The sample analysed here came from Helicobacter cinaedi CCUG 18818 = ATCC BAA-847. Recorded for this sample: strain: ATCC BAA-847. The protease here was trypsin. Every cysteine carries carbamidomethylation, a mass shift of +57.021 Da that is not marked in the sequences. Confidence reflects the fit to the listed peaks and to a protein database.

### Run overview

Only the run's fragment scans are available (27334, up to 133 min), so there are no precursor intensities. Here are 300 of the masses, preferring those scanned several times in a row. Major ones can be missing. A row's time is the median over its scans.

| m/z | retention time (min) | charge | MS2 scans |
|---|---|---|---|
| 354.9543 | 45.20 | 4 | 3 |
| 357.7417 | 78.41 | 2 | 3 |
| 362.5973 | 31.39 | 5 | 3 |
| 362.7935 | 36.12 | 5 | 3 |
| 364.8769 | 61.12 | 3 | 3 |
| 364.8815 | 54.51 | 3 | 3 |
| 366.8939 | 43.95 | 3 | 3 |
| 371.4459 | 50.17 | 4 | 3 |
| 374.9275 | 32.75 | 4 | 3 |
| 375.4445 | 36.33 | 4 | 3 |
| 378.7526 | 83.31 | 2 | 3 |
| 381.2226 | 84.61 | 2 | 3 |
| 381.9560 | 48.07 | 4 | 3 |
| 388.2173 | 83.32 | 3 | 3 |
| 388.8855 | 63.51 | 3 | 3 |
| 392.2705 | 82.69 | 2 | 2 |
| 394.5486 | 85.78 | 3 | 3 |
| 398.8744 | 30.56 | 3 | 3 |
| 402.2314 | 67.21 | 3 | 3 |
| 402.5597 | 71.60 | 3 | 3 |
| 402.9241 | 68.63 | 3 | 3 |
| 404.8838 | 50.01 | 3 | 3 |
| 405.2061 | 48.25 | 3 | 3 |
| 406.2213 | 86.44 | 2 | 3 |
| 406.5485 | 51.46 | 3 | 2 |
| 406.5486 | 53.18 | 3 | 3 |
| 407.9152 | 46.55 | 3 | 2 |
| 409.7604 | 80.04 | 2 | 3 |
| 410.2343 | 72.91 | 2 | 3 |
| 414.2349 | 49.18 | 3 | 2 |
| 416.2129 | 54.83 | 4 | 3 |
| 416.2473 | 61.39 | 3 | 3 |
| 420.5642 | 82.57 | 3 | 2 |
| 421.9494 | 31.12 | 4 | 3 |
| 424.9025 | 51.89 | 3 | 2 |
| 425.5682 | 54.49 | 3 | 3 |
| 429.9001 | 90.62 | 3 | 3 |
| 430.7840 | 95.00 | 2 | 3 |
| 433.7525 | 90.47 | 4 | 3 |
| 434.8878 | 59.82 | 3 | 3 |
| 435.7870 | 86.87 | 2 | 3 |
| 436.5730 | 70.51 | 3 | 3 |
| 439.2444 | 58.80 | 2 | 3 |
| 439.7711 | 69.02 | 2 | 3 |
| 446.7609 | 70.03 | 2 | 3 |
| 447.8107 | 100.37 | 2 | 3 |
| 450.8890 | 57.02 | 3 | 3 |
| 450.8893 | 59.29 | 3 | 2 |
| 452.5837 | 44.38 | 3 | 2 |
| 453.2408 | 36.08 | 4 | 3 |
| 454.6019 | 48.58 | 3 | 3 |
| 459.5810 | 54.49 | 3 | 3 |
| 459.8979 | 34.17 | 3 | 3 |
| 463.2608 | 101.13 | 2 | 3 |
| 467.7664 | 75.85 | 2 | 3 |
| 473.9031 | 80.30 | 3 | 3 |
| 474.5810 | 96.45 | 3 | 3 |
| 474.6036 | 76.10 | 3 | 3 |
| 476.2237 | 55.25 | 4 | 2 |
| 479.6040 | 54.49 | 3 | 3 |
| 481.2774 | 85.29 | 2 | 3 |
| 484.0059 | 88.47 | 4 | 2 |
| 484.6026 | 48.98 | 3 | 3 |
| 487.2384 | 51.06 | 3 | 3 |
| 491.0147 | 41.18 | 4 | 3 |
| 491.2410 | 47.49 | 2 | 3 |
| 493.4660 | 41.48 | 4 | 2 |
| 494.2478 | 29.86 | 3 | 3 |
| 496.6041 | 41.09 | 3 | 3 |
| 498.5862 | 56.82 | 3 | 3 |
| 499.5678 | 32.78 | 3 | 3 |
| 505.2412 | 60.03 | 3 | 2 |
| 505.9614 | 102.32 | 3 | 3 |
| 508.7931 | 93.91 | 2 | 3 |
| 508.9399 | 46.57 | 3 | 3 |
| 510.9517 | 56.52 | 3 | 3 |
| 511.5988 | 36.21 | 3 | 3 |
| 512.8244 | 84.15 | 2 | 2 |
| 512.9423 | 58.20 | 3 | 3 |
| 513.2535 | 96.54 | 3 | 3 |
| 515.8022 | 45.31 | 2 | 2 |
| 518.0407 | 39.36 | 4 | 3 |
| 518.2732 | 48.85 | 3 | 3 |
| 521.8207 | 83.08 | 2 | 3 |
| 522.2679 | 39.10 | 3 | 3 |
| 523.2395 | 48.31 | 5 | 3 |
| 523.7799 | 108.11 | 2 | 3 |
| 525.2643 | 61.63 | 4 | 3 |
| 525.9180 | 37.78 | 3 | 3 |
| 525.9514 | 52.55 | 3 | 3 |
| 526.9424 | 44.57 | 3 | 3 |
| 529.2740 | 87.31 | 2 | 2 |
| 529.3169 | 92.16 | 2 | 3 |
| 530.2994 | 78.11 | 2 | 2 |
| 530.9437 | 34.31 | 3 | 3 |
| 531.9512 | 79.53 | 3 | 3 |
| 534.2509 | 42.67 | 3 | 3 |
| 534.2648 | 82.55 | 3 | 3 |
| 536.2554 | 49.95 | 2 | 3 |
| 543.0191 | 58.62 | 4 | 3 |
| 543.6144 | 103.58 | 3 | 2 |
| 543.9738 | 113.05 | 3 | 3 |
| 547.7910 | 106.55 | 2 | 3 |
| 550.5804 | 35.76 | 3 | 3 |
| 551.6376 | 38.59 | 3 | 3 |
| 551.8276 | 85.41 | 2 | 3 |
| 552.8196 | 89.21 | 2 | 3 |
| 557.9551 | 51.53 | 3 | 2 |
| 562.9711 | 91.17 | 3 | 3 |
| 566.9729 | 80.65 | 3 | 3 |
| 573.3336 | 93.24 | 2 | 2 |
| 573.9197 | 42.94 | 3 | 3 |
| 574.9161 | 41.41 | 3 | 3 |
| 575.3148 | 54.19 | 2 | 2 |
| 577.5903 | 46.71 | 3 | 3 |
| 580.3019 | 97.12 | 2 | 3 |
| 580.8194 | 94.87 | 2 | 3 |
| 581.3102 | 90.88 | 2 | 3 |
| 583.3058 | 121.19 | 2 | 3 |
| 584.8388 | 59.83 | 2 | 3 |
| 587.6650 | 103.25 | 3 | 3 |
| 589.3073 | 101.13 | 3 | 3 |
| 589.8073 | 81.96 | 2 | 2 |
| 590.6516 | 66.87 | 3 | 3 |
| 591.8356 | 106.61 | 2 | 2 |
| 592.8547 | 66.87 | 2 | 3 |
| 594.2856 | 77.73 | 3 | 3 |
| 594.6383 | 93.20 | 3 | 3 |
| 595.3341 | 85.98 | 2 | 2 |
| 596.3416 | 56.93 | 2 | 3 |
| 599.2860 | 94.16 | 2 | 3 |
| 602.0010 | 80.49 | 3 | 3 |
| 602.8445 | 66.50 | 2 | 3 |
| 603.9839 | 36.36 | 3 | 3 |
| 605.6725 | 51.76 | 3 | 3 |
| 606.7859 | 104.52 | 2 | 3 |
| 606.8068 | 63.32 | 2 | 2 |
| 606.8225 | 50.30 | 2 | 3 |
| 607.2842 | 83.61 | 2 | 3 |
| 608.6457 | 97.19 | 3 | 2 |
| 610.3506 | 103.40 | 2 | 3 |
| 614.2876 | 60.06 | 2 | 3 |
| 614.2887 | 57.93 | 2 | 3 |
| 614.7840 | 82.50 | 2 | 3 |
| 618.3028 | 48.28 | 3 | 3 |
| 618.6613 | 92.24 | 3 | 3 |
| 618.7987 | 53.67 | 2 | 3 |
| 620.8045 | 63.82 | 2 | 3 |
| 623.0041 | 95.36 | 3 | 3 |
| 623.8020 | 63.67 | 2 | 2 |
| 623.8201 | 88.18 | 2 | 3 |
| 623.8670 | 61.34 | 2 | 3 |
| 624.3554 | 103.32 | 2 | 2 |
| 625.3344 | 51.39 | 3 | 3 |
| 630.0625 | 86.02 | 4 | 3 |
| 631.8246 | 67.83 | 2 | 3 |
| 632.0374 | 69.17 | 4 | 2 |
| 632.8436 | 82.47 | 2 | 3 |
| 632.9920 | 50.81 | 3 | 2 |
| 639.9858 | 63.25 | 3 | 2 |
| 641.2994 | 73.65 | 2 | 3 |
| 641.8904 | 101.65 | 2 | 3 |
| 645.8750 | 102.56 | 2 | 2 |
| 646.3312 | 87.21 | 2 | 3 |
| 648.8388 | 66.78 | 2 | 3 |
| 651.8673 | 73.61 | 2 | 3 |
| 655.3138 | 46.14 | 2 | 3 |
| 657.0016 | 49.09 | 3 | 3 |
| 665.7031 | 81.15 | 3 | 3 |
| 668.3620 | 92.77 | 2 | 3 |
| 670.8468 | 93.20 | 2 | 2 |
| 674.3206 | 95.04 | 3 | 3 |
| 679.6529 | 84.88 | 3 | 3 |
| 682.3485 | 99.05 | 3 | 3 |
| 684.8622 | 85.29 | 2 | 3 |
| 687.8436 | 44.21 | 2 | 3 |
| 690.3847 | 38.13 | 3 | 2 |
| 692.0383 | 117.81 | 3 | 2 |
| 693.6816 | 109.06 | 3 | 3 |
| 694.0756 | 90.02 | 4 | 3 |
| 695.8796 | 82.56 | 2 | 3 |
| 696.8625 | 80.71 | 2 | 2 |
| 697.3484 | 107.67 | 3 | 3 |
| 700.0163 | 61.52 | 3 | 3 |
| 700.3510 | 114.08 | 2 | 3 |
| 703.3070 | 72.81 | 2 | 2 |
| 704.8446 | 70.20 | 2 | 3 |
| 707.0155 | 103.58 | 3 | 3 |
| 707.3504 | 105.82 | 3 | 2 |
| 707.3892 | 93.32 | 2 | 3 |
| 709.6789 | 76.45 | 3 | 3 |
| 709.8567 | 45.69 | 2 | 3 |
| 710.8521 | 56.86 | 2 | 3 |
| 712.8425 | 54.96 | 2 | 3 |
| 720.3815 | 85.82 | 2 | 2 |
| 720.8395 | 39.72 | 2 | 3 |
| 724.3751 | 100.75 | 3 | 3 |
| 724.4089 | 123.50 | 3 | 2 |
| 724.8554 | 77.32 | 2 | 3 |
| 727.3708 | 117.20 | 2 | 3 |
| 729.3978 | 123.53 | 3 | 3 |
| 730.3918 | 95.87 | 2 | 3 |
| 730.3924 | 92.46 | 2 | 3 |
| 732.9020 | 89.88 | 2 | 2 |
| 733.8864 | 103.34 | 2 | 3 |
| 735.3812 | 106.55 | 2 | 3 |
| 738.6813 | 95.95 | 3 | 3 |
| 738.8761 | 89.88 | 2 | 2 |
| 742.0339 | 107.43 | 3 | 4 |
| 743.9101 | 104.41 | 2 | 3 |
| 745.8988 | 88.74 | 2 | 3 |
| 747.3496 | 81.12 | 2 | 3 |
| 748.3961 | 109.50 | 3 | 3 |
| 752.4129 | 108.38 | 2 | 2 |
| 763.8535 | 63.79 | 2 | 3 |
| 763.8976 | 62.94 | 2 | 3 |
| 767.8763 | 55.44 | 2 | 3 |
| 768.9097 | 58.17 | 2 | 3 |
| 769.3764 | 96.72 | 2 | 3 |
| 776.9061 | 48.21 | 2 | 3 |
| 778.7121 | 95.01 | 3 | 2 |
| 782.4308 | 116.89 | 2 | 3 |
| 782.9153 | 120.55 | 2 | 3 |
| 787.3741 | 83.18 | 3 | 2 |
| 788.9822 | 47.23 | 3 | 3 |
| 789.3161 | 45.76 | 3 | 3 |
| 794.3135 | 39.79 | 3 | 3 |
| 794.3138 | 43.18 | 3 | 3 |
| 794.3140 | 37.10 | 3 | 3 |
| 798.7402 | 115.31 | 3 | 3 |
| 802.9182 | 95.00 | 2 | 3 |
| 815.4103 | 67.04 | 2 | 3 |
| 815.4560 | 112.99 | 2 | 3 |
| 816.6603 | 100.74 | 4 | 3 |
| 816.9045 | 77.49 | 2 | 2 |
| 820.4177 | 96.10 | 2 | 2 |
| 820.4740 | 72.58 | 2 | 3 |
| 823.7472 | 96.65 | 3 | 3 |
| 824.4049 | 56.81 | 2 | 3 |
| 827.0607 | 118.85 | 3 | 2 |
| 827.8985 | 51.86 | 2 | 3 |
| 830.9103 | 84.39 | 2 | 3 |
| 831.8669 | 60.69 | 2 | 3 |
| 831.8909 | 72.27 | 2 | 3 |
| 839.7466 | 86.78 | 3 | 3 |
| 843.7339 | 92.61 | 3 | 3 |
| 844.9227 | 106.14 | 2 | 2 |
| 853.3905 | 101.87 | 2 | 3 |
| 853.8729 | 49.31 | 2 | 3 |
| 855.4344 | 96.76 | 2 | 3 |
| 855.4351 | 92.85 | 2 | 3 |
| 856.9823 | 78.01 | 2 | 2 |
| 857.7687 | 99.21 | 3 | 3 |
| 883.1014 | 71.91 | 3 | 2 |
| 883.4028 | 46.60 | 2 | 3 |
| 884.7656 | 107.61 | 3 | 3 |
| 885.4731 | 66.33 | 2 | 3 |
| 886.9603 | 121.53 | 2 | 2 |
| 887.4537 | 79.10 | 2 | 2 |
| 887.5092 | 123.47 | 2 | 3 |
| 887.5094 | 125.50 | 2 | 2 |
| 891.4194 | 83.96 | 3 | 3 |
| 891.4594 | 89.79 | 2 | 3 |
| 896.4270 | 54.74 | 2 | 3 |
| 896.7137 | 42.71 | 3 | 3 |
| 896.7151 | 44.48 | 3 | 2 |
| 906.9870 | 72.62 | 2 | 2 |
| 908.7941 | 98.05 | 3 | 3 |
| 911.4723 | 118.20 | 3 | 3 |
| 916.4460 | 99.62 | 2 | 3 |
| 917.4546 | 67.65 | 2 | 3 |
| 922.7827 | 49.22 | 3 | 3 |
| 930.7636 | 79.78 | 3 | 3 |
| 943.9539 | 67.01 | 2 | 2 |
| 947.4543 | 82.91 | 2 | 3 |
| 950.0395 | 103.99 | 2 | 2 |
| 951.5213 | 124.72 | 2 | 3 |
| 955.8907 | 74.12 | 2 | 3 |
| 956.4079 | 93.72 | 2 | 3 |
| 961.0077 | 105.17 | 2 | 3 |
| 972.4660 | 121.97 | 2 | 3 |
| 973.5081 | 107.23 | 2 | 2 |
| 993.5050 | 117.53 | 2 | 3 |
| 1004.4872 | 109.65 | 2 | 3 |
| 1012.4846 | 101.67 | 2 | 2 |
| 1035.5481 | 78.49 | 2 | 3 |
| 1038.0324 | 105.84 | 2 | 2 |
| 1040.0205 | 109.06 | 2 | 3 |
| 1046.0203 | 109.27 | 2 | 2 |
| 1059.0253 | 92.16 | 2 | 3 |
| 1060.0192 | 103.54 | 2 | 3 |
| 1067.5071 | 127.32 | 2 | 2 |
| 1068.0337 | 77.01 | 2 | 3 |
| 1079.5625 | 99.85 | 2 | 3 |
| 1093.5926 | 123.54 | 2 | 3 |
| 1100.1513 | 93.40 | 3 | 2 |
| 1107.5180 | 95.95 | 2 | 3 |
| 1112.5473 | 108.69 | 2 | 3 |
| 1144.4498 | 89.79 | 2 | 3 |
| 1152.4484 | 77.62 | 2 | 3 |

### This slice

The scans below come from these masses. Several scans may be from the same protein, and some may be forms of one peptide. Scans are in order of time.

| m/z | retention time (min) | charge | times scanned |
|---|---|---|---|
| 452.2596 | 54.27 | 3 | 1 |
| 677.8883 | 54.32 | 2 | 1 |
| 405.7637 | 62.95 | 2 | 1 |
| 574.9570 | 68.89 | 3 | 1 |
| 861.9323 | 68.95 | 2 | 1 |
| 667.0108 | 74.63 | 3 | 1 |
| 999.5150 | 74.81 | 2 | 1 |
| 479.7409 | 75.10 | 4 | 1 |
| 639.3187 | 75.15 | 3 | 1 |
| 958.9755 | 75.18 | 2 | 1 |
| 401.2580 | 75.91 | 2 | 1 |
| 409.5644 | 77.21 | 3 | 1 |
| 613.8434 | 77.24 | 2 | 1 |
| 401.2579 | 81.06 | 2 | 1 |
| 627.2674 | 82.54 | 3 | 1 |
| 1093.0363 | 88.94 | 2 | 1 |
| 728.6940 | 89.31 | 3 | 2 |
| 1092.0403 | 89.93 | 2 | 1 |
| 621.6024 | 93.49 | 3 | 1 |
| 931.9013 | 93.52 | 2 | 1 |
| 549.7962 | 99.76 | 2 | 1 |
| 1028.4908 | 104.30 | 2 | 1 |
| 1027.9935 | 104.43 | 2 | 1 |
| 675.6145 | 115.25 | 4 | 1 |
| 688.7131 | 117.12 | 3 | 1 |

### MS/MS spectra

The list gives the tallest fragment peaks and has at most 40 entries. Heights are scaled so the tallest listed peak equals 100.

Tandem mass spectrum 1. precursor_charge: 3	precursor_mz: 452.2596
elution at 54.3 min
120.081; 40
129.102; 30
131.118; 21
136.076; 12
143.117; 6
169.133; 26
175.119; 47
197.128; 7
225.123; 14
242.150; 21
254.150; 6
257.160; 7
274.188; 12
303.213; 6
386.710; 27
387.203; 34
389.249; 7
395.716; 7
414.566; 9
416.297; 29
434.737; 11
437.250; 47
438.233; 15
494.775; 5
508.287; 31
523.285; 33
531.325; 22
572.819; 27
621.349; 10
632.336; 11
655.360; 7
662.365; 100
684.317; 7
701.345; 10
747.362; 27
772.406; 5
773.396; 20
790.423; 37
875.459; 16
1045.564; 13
Possible identities:
1) IPVGLKDNETIR: confident
Peaks accounted for: 175.12 is y1, 523.29 is y9^2, 572.82 is y10^2, 747.36 is y6, 875.46 is y7, 438.23 is y7^2, 1045.56 is y9, 632.34 is y5, 621.35 is y11^2, 414.57 is y11^3, 389.25 is y3, 254.15 is internal-PVG, 494.78 is y8^2
Probably co-isolated: KIEESNFAYVR, charge 3, m/z 452.57; its peaks: 274.19 is y2, 437.25 is y3, 508.29 is y4, 655.36 is y5, 701.35 is b6

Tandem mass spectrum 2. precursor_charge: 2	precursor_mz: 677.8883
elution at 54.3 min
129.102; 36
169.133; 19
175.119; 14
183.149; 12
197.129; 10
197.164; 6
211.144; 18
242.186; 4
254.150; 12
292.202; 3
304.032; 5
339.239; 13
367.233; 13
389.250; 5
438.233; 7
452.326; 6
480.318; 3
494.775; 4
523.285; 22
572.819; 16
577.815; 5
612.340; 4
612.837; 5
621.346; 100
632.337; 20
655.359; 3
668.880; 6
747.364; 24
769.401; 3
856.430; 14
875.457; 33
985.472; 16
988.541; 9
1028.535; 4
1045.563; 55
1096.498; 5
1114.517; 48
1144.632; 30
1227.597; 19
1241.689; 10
Same neutral mass as scan 1, at another charge and at about the same time. Recurring here: that scan's y6, y7, y7^2, y8^2, y9, y9^2, y10^2 and y11^2.
Possible identities:
1) IPVGLKDNETIR: confident
Peaks accounted for: 621.35 is y11^2, 1045.56 is y9, 875.46 is y7, 1144.63 is y10, 747.36 is y6, 523.29 is y9^2, 632.34 is y5, 169.13 is internal-PV-CO, 211.14 is b2, 572.82 is y10^2, 175.12 is y1, 367.23 is b4, 339.24 is a4, 254.15 is internal-PVG, 183.15 is a2, 1241.69 is y11, 197.13 is internal-PV, 988.54 is y8, 438.23 is y7^2, 668.88 is p-H2O^2, 452.33 is a5, 389.25 is y3, 612.84 is y11-NH3^2, 1028.54 is y9-NH3, 612.34 is y11-H2O^2, 494.78 is y8^2, 292.20 is b3-H2O, 480.32 is b5
Probably co-isolated: KIEESNFAYVR, charge 2, m/z 678.35; its peaks: 242.19 is b2, 655.36 is y5, 769.40 is y6, 856.43 is y7, 985.47 is y8, 1114.52 is y9, 1227.60 is y10

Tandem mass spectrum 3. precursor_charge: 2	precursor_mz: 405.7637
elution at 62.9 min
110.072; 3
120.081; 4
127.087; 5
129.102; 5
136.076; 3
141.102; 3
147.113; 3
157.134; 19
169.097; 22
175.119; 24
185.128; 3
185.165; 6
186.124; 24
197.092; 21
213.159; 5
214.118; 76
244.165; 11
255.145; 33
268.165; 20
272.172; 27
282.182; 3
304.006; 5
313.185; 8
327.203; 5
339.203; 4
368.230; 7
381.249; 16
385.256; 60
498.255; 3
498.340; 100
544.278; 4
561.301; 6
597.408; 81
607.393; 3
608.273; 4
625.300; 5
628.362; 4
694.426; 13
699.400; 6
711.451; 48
Possible identities:
1) VNVILPR: confident
Peaks accounted for: 498.34 is y4, 597.41 is y5, 214.12 is b2, 385.26 is y3, 711.45 is y6, 255.15 is y2-NH3, 272.17 is y2, 186.12 is a2, 175.12 is y1, 197.09 is b2-NH3, 694.43 is y6-NH3, 313.19 is b3, 368.23 is y3-NH3, 185.17 is internal-VI-CO, 327.20 is internal-NVI, 213.16 is internal-VI

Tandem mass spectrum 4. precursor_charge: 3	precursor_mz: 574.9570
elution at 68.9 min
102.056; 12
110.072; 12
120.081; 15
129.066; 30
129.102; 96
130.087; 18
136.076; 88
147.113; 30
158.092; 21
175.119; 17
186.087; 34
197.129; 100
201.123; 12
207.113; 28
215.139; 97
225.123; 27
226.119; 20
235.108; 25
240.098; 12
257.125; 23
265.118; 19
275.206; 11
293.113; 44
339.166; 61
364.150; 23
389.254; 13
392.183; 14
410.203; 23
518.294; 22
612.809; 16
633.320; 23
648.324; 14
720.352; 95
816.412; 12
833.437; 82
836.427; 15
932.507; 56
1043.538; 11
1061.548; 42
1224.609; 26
Possible identities:
1) EINAAYEVLSDENKK: confident
Peaks accounted for: 215.14 is a2, 129.10 is y1-H2O, 720.35 is y6, 136.08 is imm Y, 833.44 is y7, 339.17 is b3-H2O, 932.51 is y8, 293.11 is internal-YE, 1061.55 is y9, 186.09 is internal-NA, 147.11 is y1, 207.11 is internal-AY-CO, 225.12 is b2-H2O, 1224.61 is y10, 235.11 is internal-AY, 364.15 is internal-AYE, 410.20 is b4-H2O, 257.13 is internal-NAA, 633.32 is y5, 518.29 is y4, 158.09 is internal-NA-CO, 265.12 is internal-YE-CO, 130.09 is y1-NH3, 612.81 is y10^2, 648.32 is y11^2, 392.18 is internal-YEV, 389.25 is y3, 102.06 is a1, 816.41 is y7-NH3, 201.12 is internal-LS, 275.21 is y2, 1043.54 is y9-H2O

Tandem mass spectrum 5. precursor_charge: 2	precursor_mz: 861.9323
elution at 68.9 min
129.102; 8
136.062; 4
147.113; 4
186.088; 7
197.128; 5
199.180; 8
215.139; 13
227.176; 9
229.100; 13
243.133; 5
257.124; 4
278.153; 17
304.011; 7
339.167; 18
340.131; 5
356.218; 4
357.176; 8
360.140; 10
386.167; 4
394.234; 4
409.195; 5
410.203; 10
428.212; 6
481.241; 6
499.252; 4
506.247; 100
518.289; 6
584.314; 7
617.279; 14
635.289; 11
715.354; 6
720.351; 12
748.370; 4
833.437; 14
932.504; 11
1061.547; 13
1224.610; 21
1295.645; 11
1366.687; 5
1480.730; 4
The same neutral mass as scan 4, in a different charge state and at about the same time. Recurring here: that scan's y1, y4, y6, y7, y8, y9 and y10.
Possible identities:
1) EINAAYEVLSDENKK: confident
Peaks accounted for: 1224.61 is y10, 339.17 is b3-H2O, 833.44 is y7, 215.14 is a2, 1061.55 is y9, 720.35 is y6, 932.50 is y8, 1295.65 is y11, 410.20 is b4-H2O, 357.18 is b3, 129.10 is y1-H2O, 186.09 is internal-NA, 428.21 is b4, 481.24 is b5-H2O, 518.29 is y4, 243.13 is b2, 1366.69 is y12, 257.12 is internal-NAA, 147.11 is y1, 1480.73 is y13, 499.25 is b5

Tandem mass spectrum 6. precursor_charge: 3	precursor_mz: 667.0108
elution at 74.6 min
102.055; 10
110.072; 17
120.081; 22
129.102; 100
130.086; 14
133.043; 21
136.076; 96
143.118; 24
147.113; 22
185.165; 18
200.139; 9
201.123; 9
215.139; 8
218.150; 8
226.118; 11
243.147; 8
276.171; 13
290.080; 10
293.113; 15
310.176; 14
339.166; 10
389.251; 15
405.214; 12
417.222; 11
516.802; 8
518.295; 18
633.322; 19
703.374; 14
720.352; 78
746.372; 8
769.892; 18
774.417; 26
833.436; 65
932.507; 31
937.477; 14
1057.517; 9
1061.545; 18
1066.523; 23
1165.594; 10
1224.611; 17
Possible identities:
1) FKEINAAYEVLSDENKK isolated at M+1: confident
Peaks accounted for: 129.10 is y1-H2O, 136.08 is imm Y, 720.35 is y6, 833.44 is y7, 932.51 is y8, 774.42 is b7, 1066.52 is b9, 147.11 is y1, 120.08 is imm F, 633.32 is y5, 1061.55 is y9, 518.30 is b4, 1224.61 is y10, 293.11 is internal-YE, 389.25 is y3, 130.09 is y1-NH3, 937.48 is b8, 703.37 is b6, 276.17 is b2, 405.21 is b3, 417.22 is y7^2, 102.06 is imm E, 1165.59 is b10, 201.12 is internal-LS, 243.15 is internal-NK

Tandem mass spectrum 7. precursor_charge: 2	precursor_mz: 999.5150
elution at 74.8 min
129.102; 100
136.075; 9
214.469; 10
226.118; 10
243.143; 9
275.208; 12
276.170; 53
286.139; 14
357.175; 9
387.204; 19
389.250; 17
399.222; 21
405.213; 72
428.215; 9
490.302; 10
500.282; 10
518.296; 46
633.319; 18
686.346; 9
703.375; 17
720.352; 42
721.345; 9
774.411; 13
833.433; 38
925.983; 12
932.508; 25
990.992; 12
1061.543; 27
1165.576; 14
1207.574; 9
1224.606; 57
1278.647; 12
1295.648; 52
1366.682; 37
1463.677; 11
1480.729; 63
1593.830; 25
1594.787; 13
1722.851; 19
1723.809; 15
Compared with scan 5, the neutral mass is about 275.17 Da heavier. Shared peaks include scan 5's y6, y7, y8, y9, y10, y11 and y12. Shifted by that mass: that scan's b2 to 518.30 (b4 here), b4 to 703.38 (b6 here), b5 to 774.41 (b7 here).
Possible identities:
1) FKEINAAYEVLSDENKK: confident
Peaks accounted for: 129.10 is y1-H2O, 405.21 is b3, 1480.73 is b13, 1224.61 is y10, 276.17 is b2, 1295.65 is y11, 518.30 is b4, 720.35 is y6, 833.43 is y7, 1366.68 is y12, 1061.54 is y9, 932.51 is y8, 387.20 is b3-H2O, 1722.85 is y15, 633.32 is y5, 389.25 is y3, 703.38 is b6, 1723.81 is b15, 1165.58 is b10, 774.41 is b7, 275.21 is y2, 990.99 is p-NH3^2, 925.98 is y16^2, 500.28 is b4-H2O, 490.30 is a4, 428.22 is internal-EINA, 357.18 is internal-EIN, 686.35 is b6-NH3, 136.08 is imm Y, 1207.57 is y10-NH3, 243.14 is internal-NK

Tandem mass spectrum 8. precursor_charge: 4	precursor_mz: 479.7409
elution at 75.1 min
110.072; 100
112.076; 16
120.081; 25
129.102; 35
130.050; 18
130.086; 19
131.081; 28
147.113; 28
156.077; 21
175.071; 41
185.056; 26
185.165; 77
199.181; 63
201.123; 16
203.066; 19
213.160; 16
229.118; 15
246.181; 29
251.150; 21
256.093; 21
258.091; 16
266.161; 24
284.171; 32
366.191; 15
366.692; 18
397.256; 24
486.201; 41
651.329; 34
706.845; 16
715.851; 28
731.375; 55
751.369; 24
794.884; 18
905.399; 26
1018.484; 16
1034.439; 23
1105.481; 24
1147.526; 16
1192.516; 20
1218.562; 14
Possible identities:
1) VLDSAEFIREEDDLHK: confident
Peaks accounted for: 110.07 is imm H, 185.17 is a2, 129.10 is y1-H2O, 651.33 is y10^2, 284.17 is y2, 147.11 is y1, 715.85 is y11^2, 120.08 is imm F, 397.26 is y3, 266.16 is y2-H2O, 751.37 is y12^2, 130.09 is y1-NH3, 794.88 is y13^2, 213.16 is b2, 706.85 is y11-H2O^2

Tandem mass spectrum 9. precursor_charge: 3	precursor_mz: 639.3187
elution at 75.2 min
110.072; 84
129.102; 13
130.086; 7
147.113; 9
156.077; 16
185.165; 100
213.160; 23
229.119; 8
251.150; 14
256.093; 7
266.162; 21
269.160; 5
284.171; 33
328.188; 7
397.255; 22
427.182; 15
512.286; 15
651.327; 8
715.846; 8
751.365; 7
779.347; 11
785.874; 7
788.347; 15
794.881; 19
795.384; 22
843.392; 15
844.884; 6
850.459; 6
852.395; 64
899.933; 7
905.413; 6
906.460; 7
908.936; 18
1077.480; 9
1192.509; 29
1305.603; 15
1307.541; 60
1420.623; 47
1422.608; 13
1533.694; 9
The same neutral mass as scan 8, at another charge and at about the same time. The peaks in common include scan 8's b2, y1, y2, y3, y10^2, y11^2, y12^2 and y13^2.
Possible identities:
1) VLDSAEFIREEDDLHK: confident
Peaks accounted for: 185.17 is a2, 110.07 is imm H, 852.40 is y14^2, 284.17 is y2, 213.16 is b2, 397.26 is y3, 795.38 is y13^2 iso1, 266.16 is y2-H2O, 794.88 is y13^2, 908.94 is y15^2, 843.39 is y14-H2O^2, 512.29 is y4, 251.15 is internal-LH, 129.10 is y1-H2O, 147.11 is y1, 229.12 is internal-LD, 715.85 is y11^2, 651.33 is y10^2, 899.93 is y15-H2O^2, 785.87 is y13-H2O^2, 751.37 is y12^2, 328.19 is b3, 130.09 is y1-NH3

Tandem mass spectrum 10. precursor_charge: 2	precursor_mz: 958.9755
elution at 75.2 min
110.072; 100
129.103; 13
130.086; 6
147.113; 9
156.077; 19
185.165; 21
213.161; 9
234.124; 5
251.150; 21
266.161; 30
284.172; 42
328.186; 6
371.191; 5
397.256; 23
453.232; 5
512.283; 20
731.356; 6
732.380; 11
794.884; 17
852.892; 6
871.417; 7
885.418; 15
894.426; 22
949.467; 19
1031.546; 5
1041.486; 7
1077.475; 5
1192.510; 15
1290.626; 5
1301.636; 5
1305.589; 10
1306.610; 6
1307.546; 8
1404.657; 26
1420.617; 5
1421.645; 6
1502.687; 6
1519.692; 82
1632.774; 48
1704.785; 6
Possible identities:
1) VLDSAEFIREEDDLHK isolated at M+1: confident
Peaks accounted for: 110.07 is imm H, 1519.69 is b13, 1632.77 is b14, 284.17 is y2, 266.16 is y2-H2O, 1404.66 is b12, 397.26 is y3, 185.17 is a2, 251.15 is internal-LH, 512.28 is y4, 949.47 is p-H2O^2, 794.88 is y13^2, 885.42 is b15^2, 129.10 is y1-H2O, 147.11 is y1, 213.16 is b2, 1041.49 is y8, 130.09 is y1-NH3, 328.19 is b3, 1031.55 is b9, 1301.64 is y10

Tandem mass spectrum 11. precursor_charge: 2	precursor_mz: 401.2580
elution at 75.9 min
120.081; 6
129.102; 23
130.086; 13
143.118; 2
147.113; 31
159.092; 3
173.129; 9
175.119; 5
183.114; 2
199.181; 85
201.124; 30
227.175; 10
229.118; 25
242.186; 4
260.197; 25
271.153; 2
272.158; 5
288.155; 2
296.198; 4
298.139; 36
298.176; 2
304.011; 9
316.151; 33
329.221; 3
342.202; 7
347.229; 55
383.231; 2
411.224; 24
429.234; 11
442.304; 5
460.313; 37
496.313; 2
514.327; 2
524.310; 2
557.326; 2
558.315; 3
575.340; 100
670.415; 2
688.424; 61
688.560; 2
Possible identities:
1) IIDISLK: probable
2) ILDISLK: unlikely
Leucine and isoleucine cannot be told apart here.
Peaks accounted for (first sequence): 575.34 is y5, 199.18 is a2, 688.42 is y6, 347.23 is y3, 460.31 is y4, 298.14 is internal-DIS-H2O, 316.15 is internal-DIS, 147.11 is y1, 201.12 is internal-IS, 260.20 is y2, 229.12 is internal-ID, 129.10 is y1-H2O, 130.09 is y1-NH3, 429.23 is internal-IDIS, 227.18 is b2, 173.13 is internal-IS-CO, 342.20 is b3, 442.30 is y4-H2O, 242.19 is y2-H2O, 558.32 is y5-NH3, 329.22 is y3-H2O, 183.11 is internal-IS-H2O, 670.42 is y6-H2O, 557.33 is y5-H2O, 524.31 is b5-H2O

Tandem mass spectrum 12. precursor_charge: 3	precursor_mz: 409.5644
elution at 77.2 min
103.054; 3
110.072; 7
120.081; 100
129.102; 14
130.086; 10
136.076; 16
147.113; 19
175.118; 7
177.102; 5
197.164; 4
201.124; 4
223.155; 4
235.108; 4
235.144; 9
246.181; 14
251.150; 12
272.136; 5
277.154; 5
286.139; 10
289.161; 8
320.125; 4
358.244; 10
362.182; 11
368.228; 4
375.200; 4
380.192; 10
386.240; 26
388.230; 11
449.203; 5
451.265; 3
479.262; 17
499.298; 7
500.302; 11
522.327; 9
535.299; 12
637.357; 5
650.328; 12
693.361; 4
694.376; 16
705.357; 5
Possible identities:
1) KSGIFGDLYVK: confident
Peaks accounted for: 120.08 is imm F, 386.24 is b4, 147.11 is y1, 694.38 is y6, 136.08 is imm Y, 246.18 is y2, 129.10 is y1-H2O, 358.24 is a4, 130.09 is y1-NH3, 286.14 is internal-GDL, 522.33 is y4, 449.20 is internal-GDLY, 637.36 is y5, 277.15 is internal-LY, 705.36 is b7, 375.20 is internal-GIFG, 368.23 is b4-H2O, 320.13 is internal-FGD
Probably co-isolated: HLEVVDFVNR, charge 3, m/z 409.89; its peaks: 175.12 is y1, 251.15 is b2, 289.16 is y2, 380.19 is b3, 388.23 is y3, 479.26 is b4, 535.30 is y4, 650.33 is y5, 693.36 is b6

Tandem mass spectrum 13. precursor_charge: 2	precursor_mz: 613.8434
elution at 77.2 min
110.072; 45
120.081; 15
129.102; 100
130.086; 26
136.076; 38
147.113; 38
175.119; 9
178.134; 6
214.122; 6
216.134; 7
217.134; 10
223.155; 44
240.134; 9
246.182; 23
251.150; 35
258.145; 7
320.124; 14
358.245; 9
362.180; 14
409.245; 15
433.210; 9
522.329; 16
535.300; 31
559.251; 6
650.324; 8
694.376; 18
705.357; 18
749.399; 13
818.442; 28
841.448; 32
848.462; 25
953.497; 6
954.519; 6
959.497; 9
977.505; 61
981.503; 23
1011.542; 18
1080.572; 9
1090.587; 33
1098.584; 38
The same neutral mass as scan 12, at another charge and at about the same time. Shared peaks include that scan's b7, y1, y2, y4 and y6.
Possible identities:
1) KSGIFGDLYVK: confident
Peaks accounted for: 129.10 is y1-H2O, 136.08 is imm Y, 147.11 is y1, 1098.58 is y10, 841.45 is y7, 818.44 is b8, 130.09 is y1-NH3, 246.18 is y2, 981.50 is b9, 705.36 is b7, 694.38 is y6, 1011.54 is y9, 522.33 is y4, 120.08 is imm F, 409.25 is y3, 320.12 is internal-FGD, 240.13 is internal-SGI-H2O, 1080.57 is b10, 433.21 is internal-IFGD, 258.15 is internal-SGI, 216.13 is b2
Probably co-isolated: HLEVVDFVNR, charge 2, m/z 614.33; its peaks: 175.12 is y1, 251.15 is b2, 535.30 is y4, 650.32 is y5, 749.40 is y6, 848.46 is y7, 977.51 is y8, 1090.59 is y9

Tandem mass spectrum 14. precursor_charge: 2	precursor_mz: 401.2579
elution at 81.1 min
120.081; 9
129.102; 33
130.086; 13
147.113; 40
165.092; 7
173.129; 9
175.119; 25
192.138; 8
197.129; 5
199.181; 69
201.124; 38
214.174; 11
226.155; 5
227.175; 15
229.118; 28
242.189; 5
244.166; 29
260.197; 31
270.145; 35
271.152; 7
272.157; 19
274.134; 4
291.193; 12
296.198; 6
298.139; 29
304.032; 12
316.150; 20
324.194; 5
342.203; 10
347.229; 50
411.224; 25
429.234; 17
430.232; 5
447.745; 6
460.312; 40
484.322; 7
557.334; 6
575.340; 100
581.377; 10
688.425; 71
The same precursor as scan 11, but 5 min later. Shared peaks include that scan's b2, b3, y1, y2, y3, y4, y5 and y6.
Possible identities:
1) IIDISLK: probable
2) ILDISLK: unlikely
Leucine and isoleucine cannot be told apart here.
Peaks accounted for (first sequence): 575.34 is y5, 688.43 is y6, 199.18 is a2, 347.23 is y3, 460.31 is y4, 147.11 is y1, 201.12 is internal-IS, 129.10 is y1-H2O, 260.20 is y2, 298.14 is internal-DIS-H2O, 229.12 is internal-ID, 316.15 is internal-DIS, 429.23 is internal-IDIS, 227.18 is b2, 130.09 is y1-NH3, 342.20 is b3, 173.13 is internal-IS-CO, 557.33 is y5-H2O, 324.19 is b3-H2O, 242.19 is y2-H2O

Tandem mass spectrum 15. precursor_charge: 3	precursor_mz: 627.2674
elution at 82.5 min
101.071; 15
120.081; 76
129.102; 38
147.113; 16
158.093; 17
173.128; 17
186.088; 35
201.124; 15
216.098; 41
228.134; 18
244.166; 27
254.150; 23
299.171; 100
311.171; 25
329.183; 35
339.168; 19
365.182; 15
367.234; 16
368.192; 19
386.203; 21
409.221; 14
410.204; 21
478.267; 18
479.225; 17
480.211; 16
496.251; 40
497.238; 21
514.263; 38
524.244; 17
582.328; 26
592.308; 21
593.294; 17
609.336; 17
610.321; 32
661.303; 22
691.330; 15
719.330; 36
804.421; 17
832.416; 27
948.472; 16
Possible identities:
1) FGDTM(ox)FGGQNFHDFSR isolated at M+1: possible
Peaks accounted for: 120.08 is imm F, 661.30 is y5, 158.09 is y1-NH3, 524.24 is y4, 101.07 is imm Q, 409.22 is y3

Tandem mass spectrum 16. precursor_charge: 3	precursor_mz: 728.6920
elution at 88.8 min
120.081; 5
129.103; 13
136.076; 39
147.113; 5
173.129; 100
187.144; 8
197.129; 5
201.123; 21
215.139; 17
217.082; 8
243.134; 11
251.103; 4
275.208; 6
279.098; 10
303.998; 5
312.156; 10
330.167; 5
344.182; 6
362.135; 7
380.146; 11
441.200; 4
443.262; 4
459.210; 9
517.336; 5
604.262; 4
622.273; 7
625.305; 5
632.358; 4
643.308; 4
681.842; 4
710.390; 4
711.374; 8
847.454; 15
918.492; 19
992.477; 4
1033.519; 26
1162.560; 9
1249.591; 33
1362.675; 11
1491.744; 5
Possible identities:
1) SLYDTLEISEN(deam)ASQDEIKK: confident
Peaks accounted for: 173.13 is a2, 136.08 is imm Y, 1249.59 is y11, 1033.52 is y9, 201.12 is b2, 918.49 is y8, 215.14 is internal-TL, 847.45 is y7, 129.10 is y1-H2O, 380.15 is internal-YDT, 243.13 is internal-LE, 1362.68 is y12, 312.16 is internal-DTL-H2O, 279.10 is internal-YD, 1162.56 is y10, 459.21 is internal-DTLE, 217.08 is internal-DT, 187.14 is internal-TL-CO, 362.14 is internal-YDT-H2O, 275.21 is y2, 344.18 is internal-TLE, 147.11 is y1, 625.31 is y11^2, 197.13 is internal-TL-H2O, 517.34 is y4, 330.17 is internal-DTL, 992.48 is y17^2, 632.36 is y5, 251.10 is internal-YD-CO, 681.84 is y12^2

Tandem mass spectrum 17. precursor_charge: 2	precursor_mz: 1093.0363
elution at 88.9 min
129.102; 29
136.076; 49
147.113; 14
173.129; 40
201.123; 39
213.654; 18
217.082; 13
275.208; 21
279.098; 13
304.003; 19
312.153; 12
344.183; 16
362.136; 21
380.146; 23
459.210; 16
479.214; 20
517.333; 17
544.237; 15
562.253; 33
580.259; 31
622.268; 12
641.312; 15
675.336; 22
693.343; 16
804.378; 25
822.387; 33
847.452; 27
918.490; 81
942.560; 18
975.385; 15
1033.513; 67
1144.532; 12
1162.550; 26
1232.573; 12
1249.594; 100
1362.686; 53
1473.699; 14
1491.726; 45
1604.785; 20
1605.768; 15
Possible identities:
1) SLYDTLEISEN(deam)ASQDEIKK isolated at M+1: probable
Peaks accounted for: 1249.59 is y11, 918.49 is y8, 1033.51 is y9, 1362.69 is y12, 136.08 is imm Y, 1491.73 is y13, 173.13 is a2, 201.12 is b2, 822.39 is b7, 562.25 is b5-H2O, 580.26 is b5, 129.10 is y1-H2O, 847.45 is y7, 1162.55 is y10, 804.38 is b7-H2O, 380.15 is internal-YDT, 675.34 is b6-H2O, 362.14 is internal-YDT-H2O, 275.21 is y2, 1604.79 is y14, 479.21 is b4, 517.33 is y4, 459.21 is internal-DTLE, 344.18 is internal-TLE, 693.34 is b6, 1473.70 is y13-H2O, 147.11 is y1, 217.08 is internal-DT, 279.10 is internal-YD, 1232.57 is y11-NH3, 1144.53 is y10-H2O

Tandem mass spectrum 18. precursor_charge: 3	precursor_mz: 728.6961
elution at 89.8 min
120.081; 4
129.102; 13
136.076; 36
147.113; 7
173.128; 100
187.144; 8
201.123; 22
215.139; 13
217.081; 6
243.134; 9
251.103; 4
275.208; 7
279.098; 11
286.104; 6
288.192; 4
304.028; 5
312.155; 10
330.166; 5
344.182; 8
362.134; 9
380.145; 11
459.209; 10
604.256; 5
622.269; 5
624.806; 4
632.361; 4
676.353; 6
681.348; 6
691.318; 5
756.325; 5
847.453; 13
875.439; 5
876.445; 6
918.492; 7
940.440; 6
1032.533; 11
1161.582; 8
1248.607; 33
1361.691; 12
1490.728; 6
Possible identities:
1) SLYDTLEISENASQDEIKK isolated at M+1: confident
Peaks accounted for: 173.13 is a2, 136.08 is imm Y, 1248.61 is y11, 201.12 is b2, 129.10 is y1-H2O, 847.45 is y7, 215.14 is internal-TL, 1361.69 is y12, 279.10 is internal-YD, 380.15 is internal-YDT, 1032.53 is y9, 459.21 is internal-DTLE, 312.16 is internal-DTL-H2O, 243.13 is internal-LE, 362.13 is internal-YDT-H2O, 187.14 is internal-TL-CO, 344.18 is internal-TLE, 1161.58 is y10, 918.49 is y8, 147.11 is y1, 275.21 is y2, 1490.73 is y13, 681.35 is y12^2, 217.08 is internal-DT, 330.17 is internal-DTL, 624.81 is y11^2, 632.36 is y5, 251.10 is internal-YD-CO

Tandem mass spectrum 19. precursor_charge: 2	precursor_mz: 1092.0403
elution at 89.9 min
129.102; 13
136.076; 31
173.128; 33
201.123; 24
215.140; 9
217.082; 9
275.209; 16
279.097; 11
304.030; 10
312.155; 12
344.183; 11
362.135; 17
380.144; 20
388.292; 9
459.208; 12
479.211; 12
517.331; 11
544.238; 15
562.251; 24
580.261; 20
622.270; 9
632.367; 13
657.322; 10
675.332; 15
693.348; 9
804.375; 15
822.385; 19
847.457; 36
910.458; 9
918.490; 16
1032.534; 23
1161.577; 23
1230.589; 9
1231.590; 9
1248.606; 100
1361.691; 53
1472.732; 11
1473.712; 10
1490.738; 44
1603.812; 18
Compared with scan 16, this peptide measures about 0.99 Da lighter. Recurring here: scan 16's b2, y2, y4, y5, y7 and y8. Shifted by that mass: that scan's y9 to 1032.53, y10 to 1161.58, y11 to 1248.61, y12 to 1361.69.
Possible identities:
1) SLYDTLEISENASQDEIKK: confident
Peaks accounted for: 1248.61 is y11, 1361.69 is y12, 1490.74 is y13, 847.46 is y7, 173.13 is a2, 136.08 is imm Y, 562.25 is b5-H2O, 201.12 is b2, 1161.58 is y10, 1032.53 is y9, 380.14 is internal-YDT, 580.26 is b5, 822.39 is b7, 1603.81 is y14, 362.14 is internal-YDT-H2O, 918.49 is y8, 275.21 is y2, 804.38 is b7-H2O, 675.33 is b6-H2O, 129.10 is y1-H2O, 632.37 is y5, 479.21 is b4, 459.21 is internal-DTLE, 517.33 is y4, 279.10 is internal-YD, 1472.73 is y13-H2O, 344.18 is internal-TLE, 1473.71 is y13-NH3, 388.29 is y3, 217.08 is internal-DT, 215.14 is internal-TL, 910.46 is y16^2, 693.35 is b6, 1231.59 is y11-NH3, 1230.59 is y11-H2O

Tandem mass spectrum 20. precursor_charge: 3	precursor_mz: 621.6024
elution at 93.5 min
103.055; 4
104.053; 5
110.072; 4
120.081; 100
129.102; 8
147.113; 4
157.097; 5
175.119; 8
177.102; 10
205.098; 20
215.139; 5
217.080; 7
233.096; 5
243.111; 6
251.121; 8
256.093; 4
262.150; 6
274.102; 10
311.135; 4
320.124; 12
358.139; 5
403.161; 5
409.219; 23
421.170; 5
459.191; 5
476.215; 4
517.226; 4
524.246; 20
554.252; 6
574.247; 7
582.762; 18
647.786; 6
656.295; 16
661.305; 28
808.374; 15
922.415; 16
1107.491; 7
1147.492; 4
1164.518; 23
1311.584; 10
Possible identities:
1) FGDTMFGGQNFHDFSR: confident
Peaks accounted for: 120.08 is imm F, 661.31 is y5, 1164.52 is y10, 409.22 is y3, 524.25 is y4, 205.10 is b2, 582.76 is y10^2, 922.42 is y7, 656.30 is y11^2, 808.37 is y6, 320.12 is b3, 274.10 is internal-GDT, 1311.58 is y11, 177.10 is a2, 175.12 is y1, 574.25 is y10-NH3^2, 1107.49 is y9, 217.08 is internal-DT, 647.79 is y11-NH3^2, 554.25 is y9^2, 262.15 is y2, 243.11 is internal-QN, 403.16 is b4-H2O, 104.05 is imm M, 233.10 is internal-TM, 421.17 is b4, 517.23 is y8-NH3^2, 1147.49 is y10-NH3, 256.09 is internal-GDT-H2O, 110.07 is imm H

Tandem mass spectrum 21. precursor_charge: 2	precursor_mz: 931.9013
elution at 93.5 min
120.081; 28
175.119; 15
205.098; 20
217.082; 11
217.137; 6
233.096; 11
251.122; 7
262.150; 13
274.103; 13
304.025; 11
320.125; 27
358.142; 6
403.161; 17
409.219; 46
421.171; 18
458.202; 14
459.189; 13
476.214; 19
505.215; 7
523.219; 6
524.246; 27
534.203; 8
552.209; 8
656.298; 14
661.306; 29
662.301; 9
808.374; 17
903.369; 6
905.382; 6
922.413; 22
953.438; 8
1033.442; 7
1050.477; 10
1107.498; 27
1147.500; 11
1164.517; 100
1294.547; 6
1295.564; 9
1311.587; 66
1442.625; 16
The same neutral mass as scan 20, at another charge and at about the same time. The peaks in common include that scan's y4, y5, y6, y7, y9, y10, y11 and y11^2.
Possible identities:
1) FGDTMFGGQNFHDFSR: confident
Peaks accounted for: 1164.52 is y10, 1311.59 is y11, 409.22 is y3, 661.31 is y5, 120.08 is imm F, 1107.50 is y9, 524.25 is y4, 320.13 is b3, 922.41 is y7, 205.10 is b2, 421.17 is b4, 808.37 is y6, 403.16 is b4-H2O, 1442.63 is y12, 175.12 is y1, 656.30 is y11^2, 274.10 is internal-GDT, 262.15 is y2, 1147.50 is y10-NH3, 217.08 is internal-DT, 233.10 is internal-TM, 1050.48 is y8, 534.20 is b5-H2O, 552.21 is b5, 1033.44 is y8-NH3, 1294.55 is y11-NH3, 905.38 is y7-NH3

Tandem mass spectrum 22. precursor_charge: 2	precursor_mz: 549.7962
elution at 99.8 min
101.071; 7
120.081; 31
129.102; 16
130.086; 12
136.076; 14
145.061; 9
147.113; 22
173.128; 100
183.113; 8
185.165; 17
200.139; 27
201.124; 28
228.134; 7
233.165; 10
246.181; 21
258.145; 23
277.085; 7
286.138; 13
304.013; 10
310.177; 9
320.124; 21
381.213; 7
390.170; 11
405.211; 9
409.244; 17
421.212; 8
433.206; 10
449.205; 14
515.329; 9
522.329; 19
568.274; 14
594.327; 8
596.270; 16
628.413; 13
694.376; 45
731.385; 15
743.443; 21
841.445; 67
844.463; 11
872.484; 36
Against scan 12, this peptide measures about 128.09 Da lighter. The peaks in common include scan 12's y1, y2, y4 and y6. Moved by the same mass: scan 12's b4 to 258.15 (b3 here).
Possible identities:
1) SGIFGDLYVK: confident
Peaks accounted for: 841.45 is y7, 694.38 is y6, 120.08 is imm F, 258.15 is b3, 147.11 is y1, 320.12 is internal-FGD, 246.18 is y2, 522.33 is y4, 409.24 is y3, 129.10 is y1-H2O, 449.21 is internal-GDLY, 136.08 is imm Y, 286.14 is internal-GDL, 130.09 is y1-NH3, 433.21 is internal-IFGD, 145.06 is b2, 405.21 is b4, 310.18 is y5-H2O^2
Probably co-isolated: NLEDILQVR, charge 2, m/z 550.31; its peaks: 228.13 is b2, 515.33 is y4, 628.41 is y5, 743.44 is y6, 872.48 is y7

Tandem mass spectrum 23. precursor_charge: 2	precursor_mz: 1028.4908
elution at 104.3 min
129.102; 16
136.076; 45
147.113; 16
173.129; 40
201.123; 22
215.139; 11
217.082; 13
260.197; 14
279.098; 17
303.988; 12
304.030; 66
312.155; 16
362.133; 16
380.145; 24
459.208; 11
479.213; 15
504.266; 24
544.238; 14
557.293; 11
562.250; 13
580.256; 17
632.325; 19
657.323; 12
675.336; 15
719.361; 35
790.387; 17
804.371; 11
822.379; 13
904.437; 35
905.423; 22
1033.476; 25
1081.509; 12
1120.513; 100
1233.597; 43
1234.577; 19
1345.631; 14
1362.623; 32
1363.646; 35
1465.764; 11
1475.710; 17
Possible identities:
1) SLYDTLEISENASQDEIK isolated at M+1: confident
Peaks accounted for: 1120.51 is y10, 136.08 is imm Y, 1233.60 is y11, 173.13 is a2, 904.44 is y8, 719.36 is y6, 1362.62 is y12, 1033.48 is y9, 380.15 is internal-YDT, 504.27 is y4, 201.12 is b2, 632.33 is y5, 790.39 is y7, 1475.71 is y13, 580.26 is b5, 279.10 is internal-YD, 147.11 is y1, 129.10 is y1-H2O, 362.13 is internal-YDT-H2O, 479.21 is b4, 675.34 is b6-H2O, 260.20 is y2, 1345.63 is y12-NH3, 822.38 is b7, 217.08 is internal-DT, 562.25 is b5-H2O, 215.14 is internal-TL, 459.21 is internal-DTLE, 804.37 is b7-H2O

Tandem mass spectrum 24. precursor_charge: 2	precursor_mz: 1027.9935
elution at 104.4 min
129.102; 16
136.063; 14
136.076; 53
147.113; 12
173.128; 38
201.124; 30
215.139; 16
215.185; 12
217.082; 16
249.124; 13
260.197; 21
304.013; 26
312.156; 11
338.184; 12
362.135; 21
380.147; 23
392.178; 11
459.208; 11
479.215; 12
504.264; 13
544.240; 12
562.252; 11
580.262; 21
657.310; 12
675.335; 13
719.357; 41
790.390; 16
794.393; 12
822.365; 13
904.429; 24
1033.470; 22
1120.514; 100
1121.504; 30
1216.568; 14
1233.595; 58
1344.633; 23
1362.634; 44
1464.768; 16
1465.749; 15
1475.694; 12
Compared with scan 19, the neutral mass is about 128.09 Da lighter. Shared peaks include that scan's b2, b4 and b5. Shifted by that mass: that scan's y2 to 147.11 (y1 here), y3 to 260.20 (y2 here), y5 to 504.26 (y4 here), y7 to 719.36 (y6 here), y8 to 790.39 (y7 here).
Possible identities:
1) SLYDTLEISENASQDEIK: confident
Peaks accounted for: 1120.51 is y10, 1233.60 is y11, 136.08 is imm Y, 1362.63 is y12, 719.36 is y6, 173.13 is a2, 201.12 is b2, 904.43 is y8, 1344.63 is y12-H2O, 380.15 is internal-YDT, 1033.47 is y9, 260.20 is y2, 362.14 is internal-YDT-H2O, 580.26 is b5, 790.39 is y7, 215.14 is internal-TL, 129.10 is y1-H2O, 217.08 is internal-DT, 1216.57 is y11-NH3, 504.26 is y4, 675.34 is b6-H2O, 479.22 is b4, 147.11 is y1, 562.25 is b5-H2O, 459.21 is internal-DTLE, 392.18 is internal-LYD

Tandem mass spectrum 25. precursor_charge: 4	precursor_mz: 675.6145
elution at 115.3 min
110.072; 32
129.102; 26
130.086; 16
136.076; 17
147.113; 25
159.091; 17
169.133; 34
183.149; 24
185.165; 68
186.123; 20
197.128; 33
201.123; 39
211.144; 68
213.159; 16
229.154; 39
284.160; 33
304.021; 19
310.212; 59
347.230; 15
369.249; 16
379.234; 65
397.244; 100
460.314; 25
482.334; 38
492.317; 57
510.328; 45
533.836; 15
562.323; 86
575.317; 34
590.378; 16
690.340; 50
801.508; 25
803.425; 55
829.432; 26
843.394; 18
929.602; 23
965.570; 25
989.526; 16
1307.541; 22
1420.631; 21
Possible identities:
1) VLDSAEFIREEDDLHKIIDISLK isolated at M+1: probable
Peaks accounted for: 185.17 is a2, 110.07 is imm H, 129.10 is y1-H2O, 829.43 is y21^3, 801.51 is y7, 147.11 is y1, 460.31 is y4, 929.60 is y8, 590.38 is y10^2, 213.16 is b2, 130.09 is y1-NH3, 533.84 is y9^2, 347.23 is y3

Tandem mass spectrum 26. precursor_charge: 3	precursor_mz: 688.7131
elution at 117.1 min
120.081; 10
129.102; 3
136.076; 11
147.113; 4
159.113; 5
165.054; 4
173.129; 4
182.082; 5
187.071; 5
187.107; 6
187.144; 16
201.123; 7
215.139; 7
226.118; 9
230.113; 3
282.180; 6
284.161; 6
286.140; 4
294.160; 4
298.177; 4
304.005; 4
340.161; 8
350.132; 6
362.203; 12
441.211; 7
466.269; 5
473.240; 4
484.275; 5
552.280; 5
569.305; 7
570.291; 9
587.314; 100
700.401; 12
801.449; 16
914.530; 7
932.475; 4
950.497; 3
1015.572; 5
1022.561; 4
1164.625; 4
Possible identities:
1) VSLSTLYGEVTLTIPQNTK: confident
Peaks accounted for: 587.31 is y5, 187.14 is internal-TL-CO, 801.45 is y7, 700.40 is y6, 362.20 is y3, 136.08 is imm Y, 226.12 is internal-PQ, 570.29 is y5-NH3, 340.16 is internal-PQN, 215.14 is internal-TL, 201.12 is internal-SL, 441.21 is internal-PQNT, 914.53 is y8, 569.31 is y5-H2O, 282.18 is b3-H2O, 187.11 is b2, 350.13 is internal-YGE, 1015.57 is y9, 159.11 is a2, 187.07 is internal-GE, 294.16 is y5^2, 147.11 is y1, 173.13 is internal-SL-CO, 473.24 is y4-NH3, 932.48 is b9-H2O, 286.14 is internal-GEV, 129.10 is y1-H2O

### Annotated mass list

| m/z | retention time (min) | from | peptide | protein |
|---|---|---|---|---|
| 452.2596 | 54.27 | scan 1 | IPVGLKDNETIR | cbpA |
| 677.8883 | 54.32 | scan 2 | IPVGLKDNETIR | cbpA |
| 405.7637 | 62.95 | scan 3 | VNVILPR | cbpA |
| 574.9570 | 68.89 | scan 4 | EINAAYEVLSDENKK | cbpA |
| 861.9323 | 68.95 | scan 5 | EINAAYEVLSDENKK | cbpA |
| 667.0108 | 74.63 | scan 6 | FKEINAAYEVLSDENKK isolated at M+1 | cbpA |
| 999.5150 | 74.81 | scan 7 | FKEINAAYEVLSDENKK | cbpA |
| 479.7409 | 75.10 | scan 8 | VLDSAEFIREEDDLHK | cbpA |
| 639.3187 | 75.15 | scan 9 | VLDSAEFIREEDDLHK | cbpA |
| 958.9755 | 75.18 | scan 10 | VLDSAEFIREEDDLHK isolated at M+1 | cbpA |
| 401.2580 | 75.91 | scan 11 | IIDISLK | cbpA |
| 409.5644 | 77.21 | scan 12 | KSGIFGDLYVK | cbpA |
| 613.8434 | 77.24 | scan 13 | KSGIFGDLYVK | cbpA |
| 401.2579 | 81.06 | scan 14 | IIDISLK | cbpA |
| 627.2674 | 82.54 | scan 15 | FGDTM(ox)FGGQNFHDFSR isolated at M+1 (uncertain) | cbpA, if the peptide is right |
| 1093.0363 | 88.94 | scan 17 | SLYDTLEISEN(deam)ASQDEIKK isolated at M+1 | cbpA |
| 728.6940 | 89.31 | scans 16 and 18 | SLYDTLEISENASQDEIKK isolated at M+1 | cbpA |
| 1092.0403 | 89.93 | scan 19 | SLYDTLEISENASQDEIKK | cbpA |
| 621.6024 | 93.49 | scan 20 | FGDTMFGGQNFHDFSR | cbpA |
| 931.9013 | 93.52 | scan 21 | FGDTMFGGQNFHDFSR | cbpA |
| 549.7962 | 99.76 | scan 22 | SGIFGDLYVK | cbpA |
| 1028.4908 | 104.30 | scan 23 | SLYDTLEISENASQDEIK isolated at M+1 | cbpA |
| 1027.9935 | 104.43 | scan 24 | SLYDTLEISENASQDEIK | cbpA |
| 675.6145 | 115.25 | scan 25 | VLDSAEFIREEDDLHKIIDISLK isolated at M+1 | cbpA |
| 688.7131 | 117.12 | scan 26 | VSLSTLYGEVTLTIPQNTK | cbpA |

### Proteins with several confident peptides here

- Scans 1, 2, 3, 4, 5, 6, 7, 8, 9, 10, 11, 12, 13, 14, 16, 17, 18, 19, 20, 21, 22, 23, 24, 25 and 26: 13 peptides of Co-chaperone-curved DNA binding protein (cbpA, A0AAI8MLQ7). These scans cover residues 4-22, 45-61, 67-82, 168-179, 200-222, 230-248 and 264-281 of its 298 residues. Scan 15 may belong here too.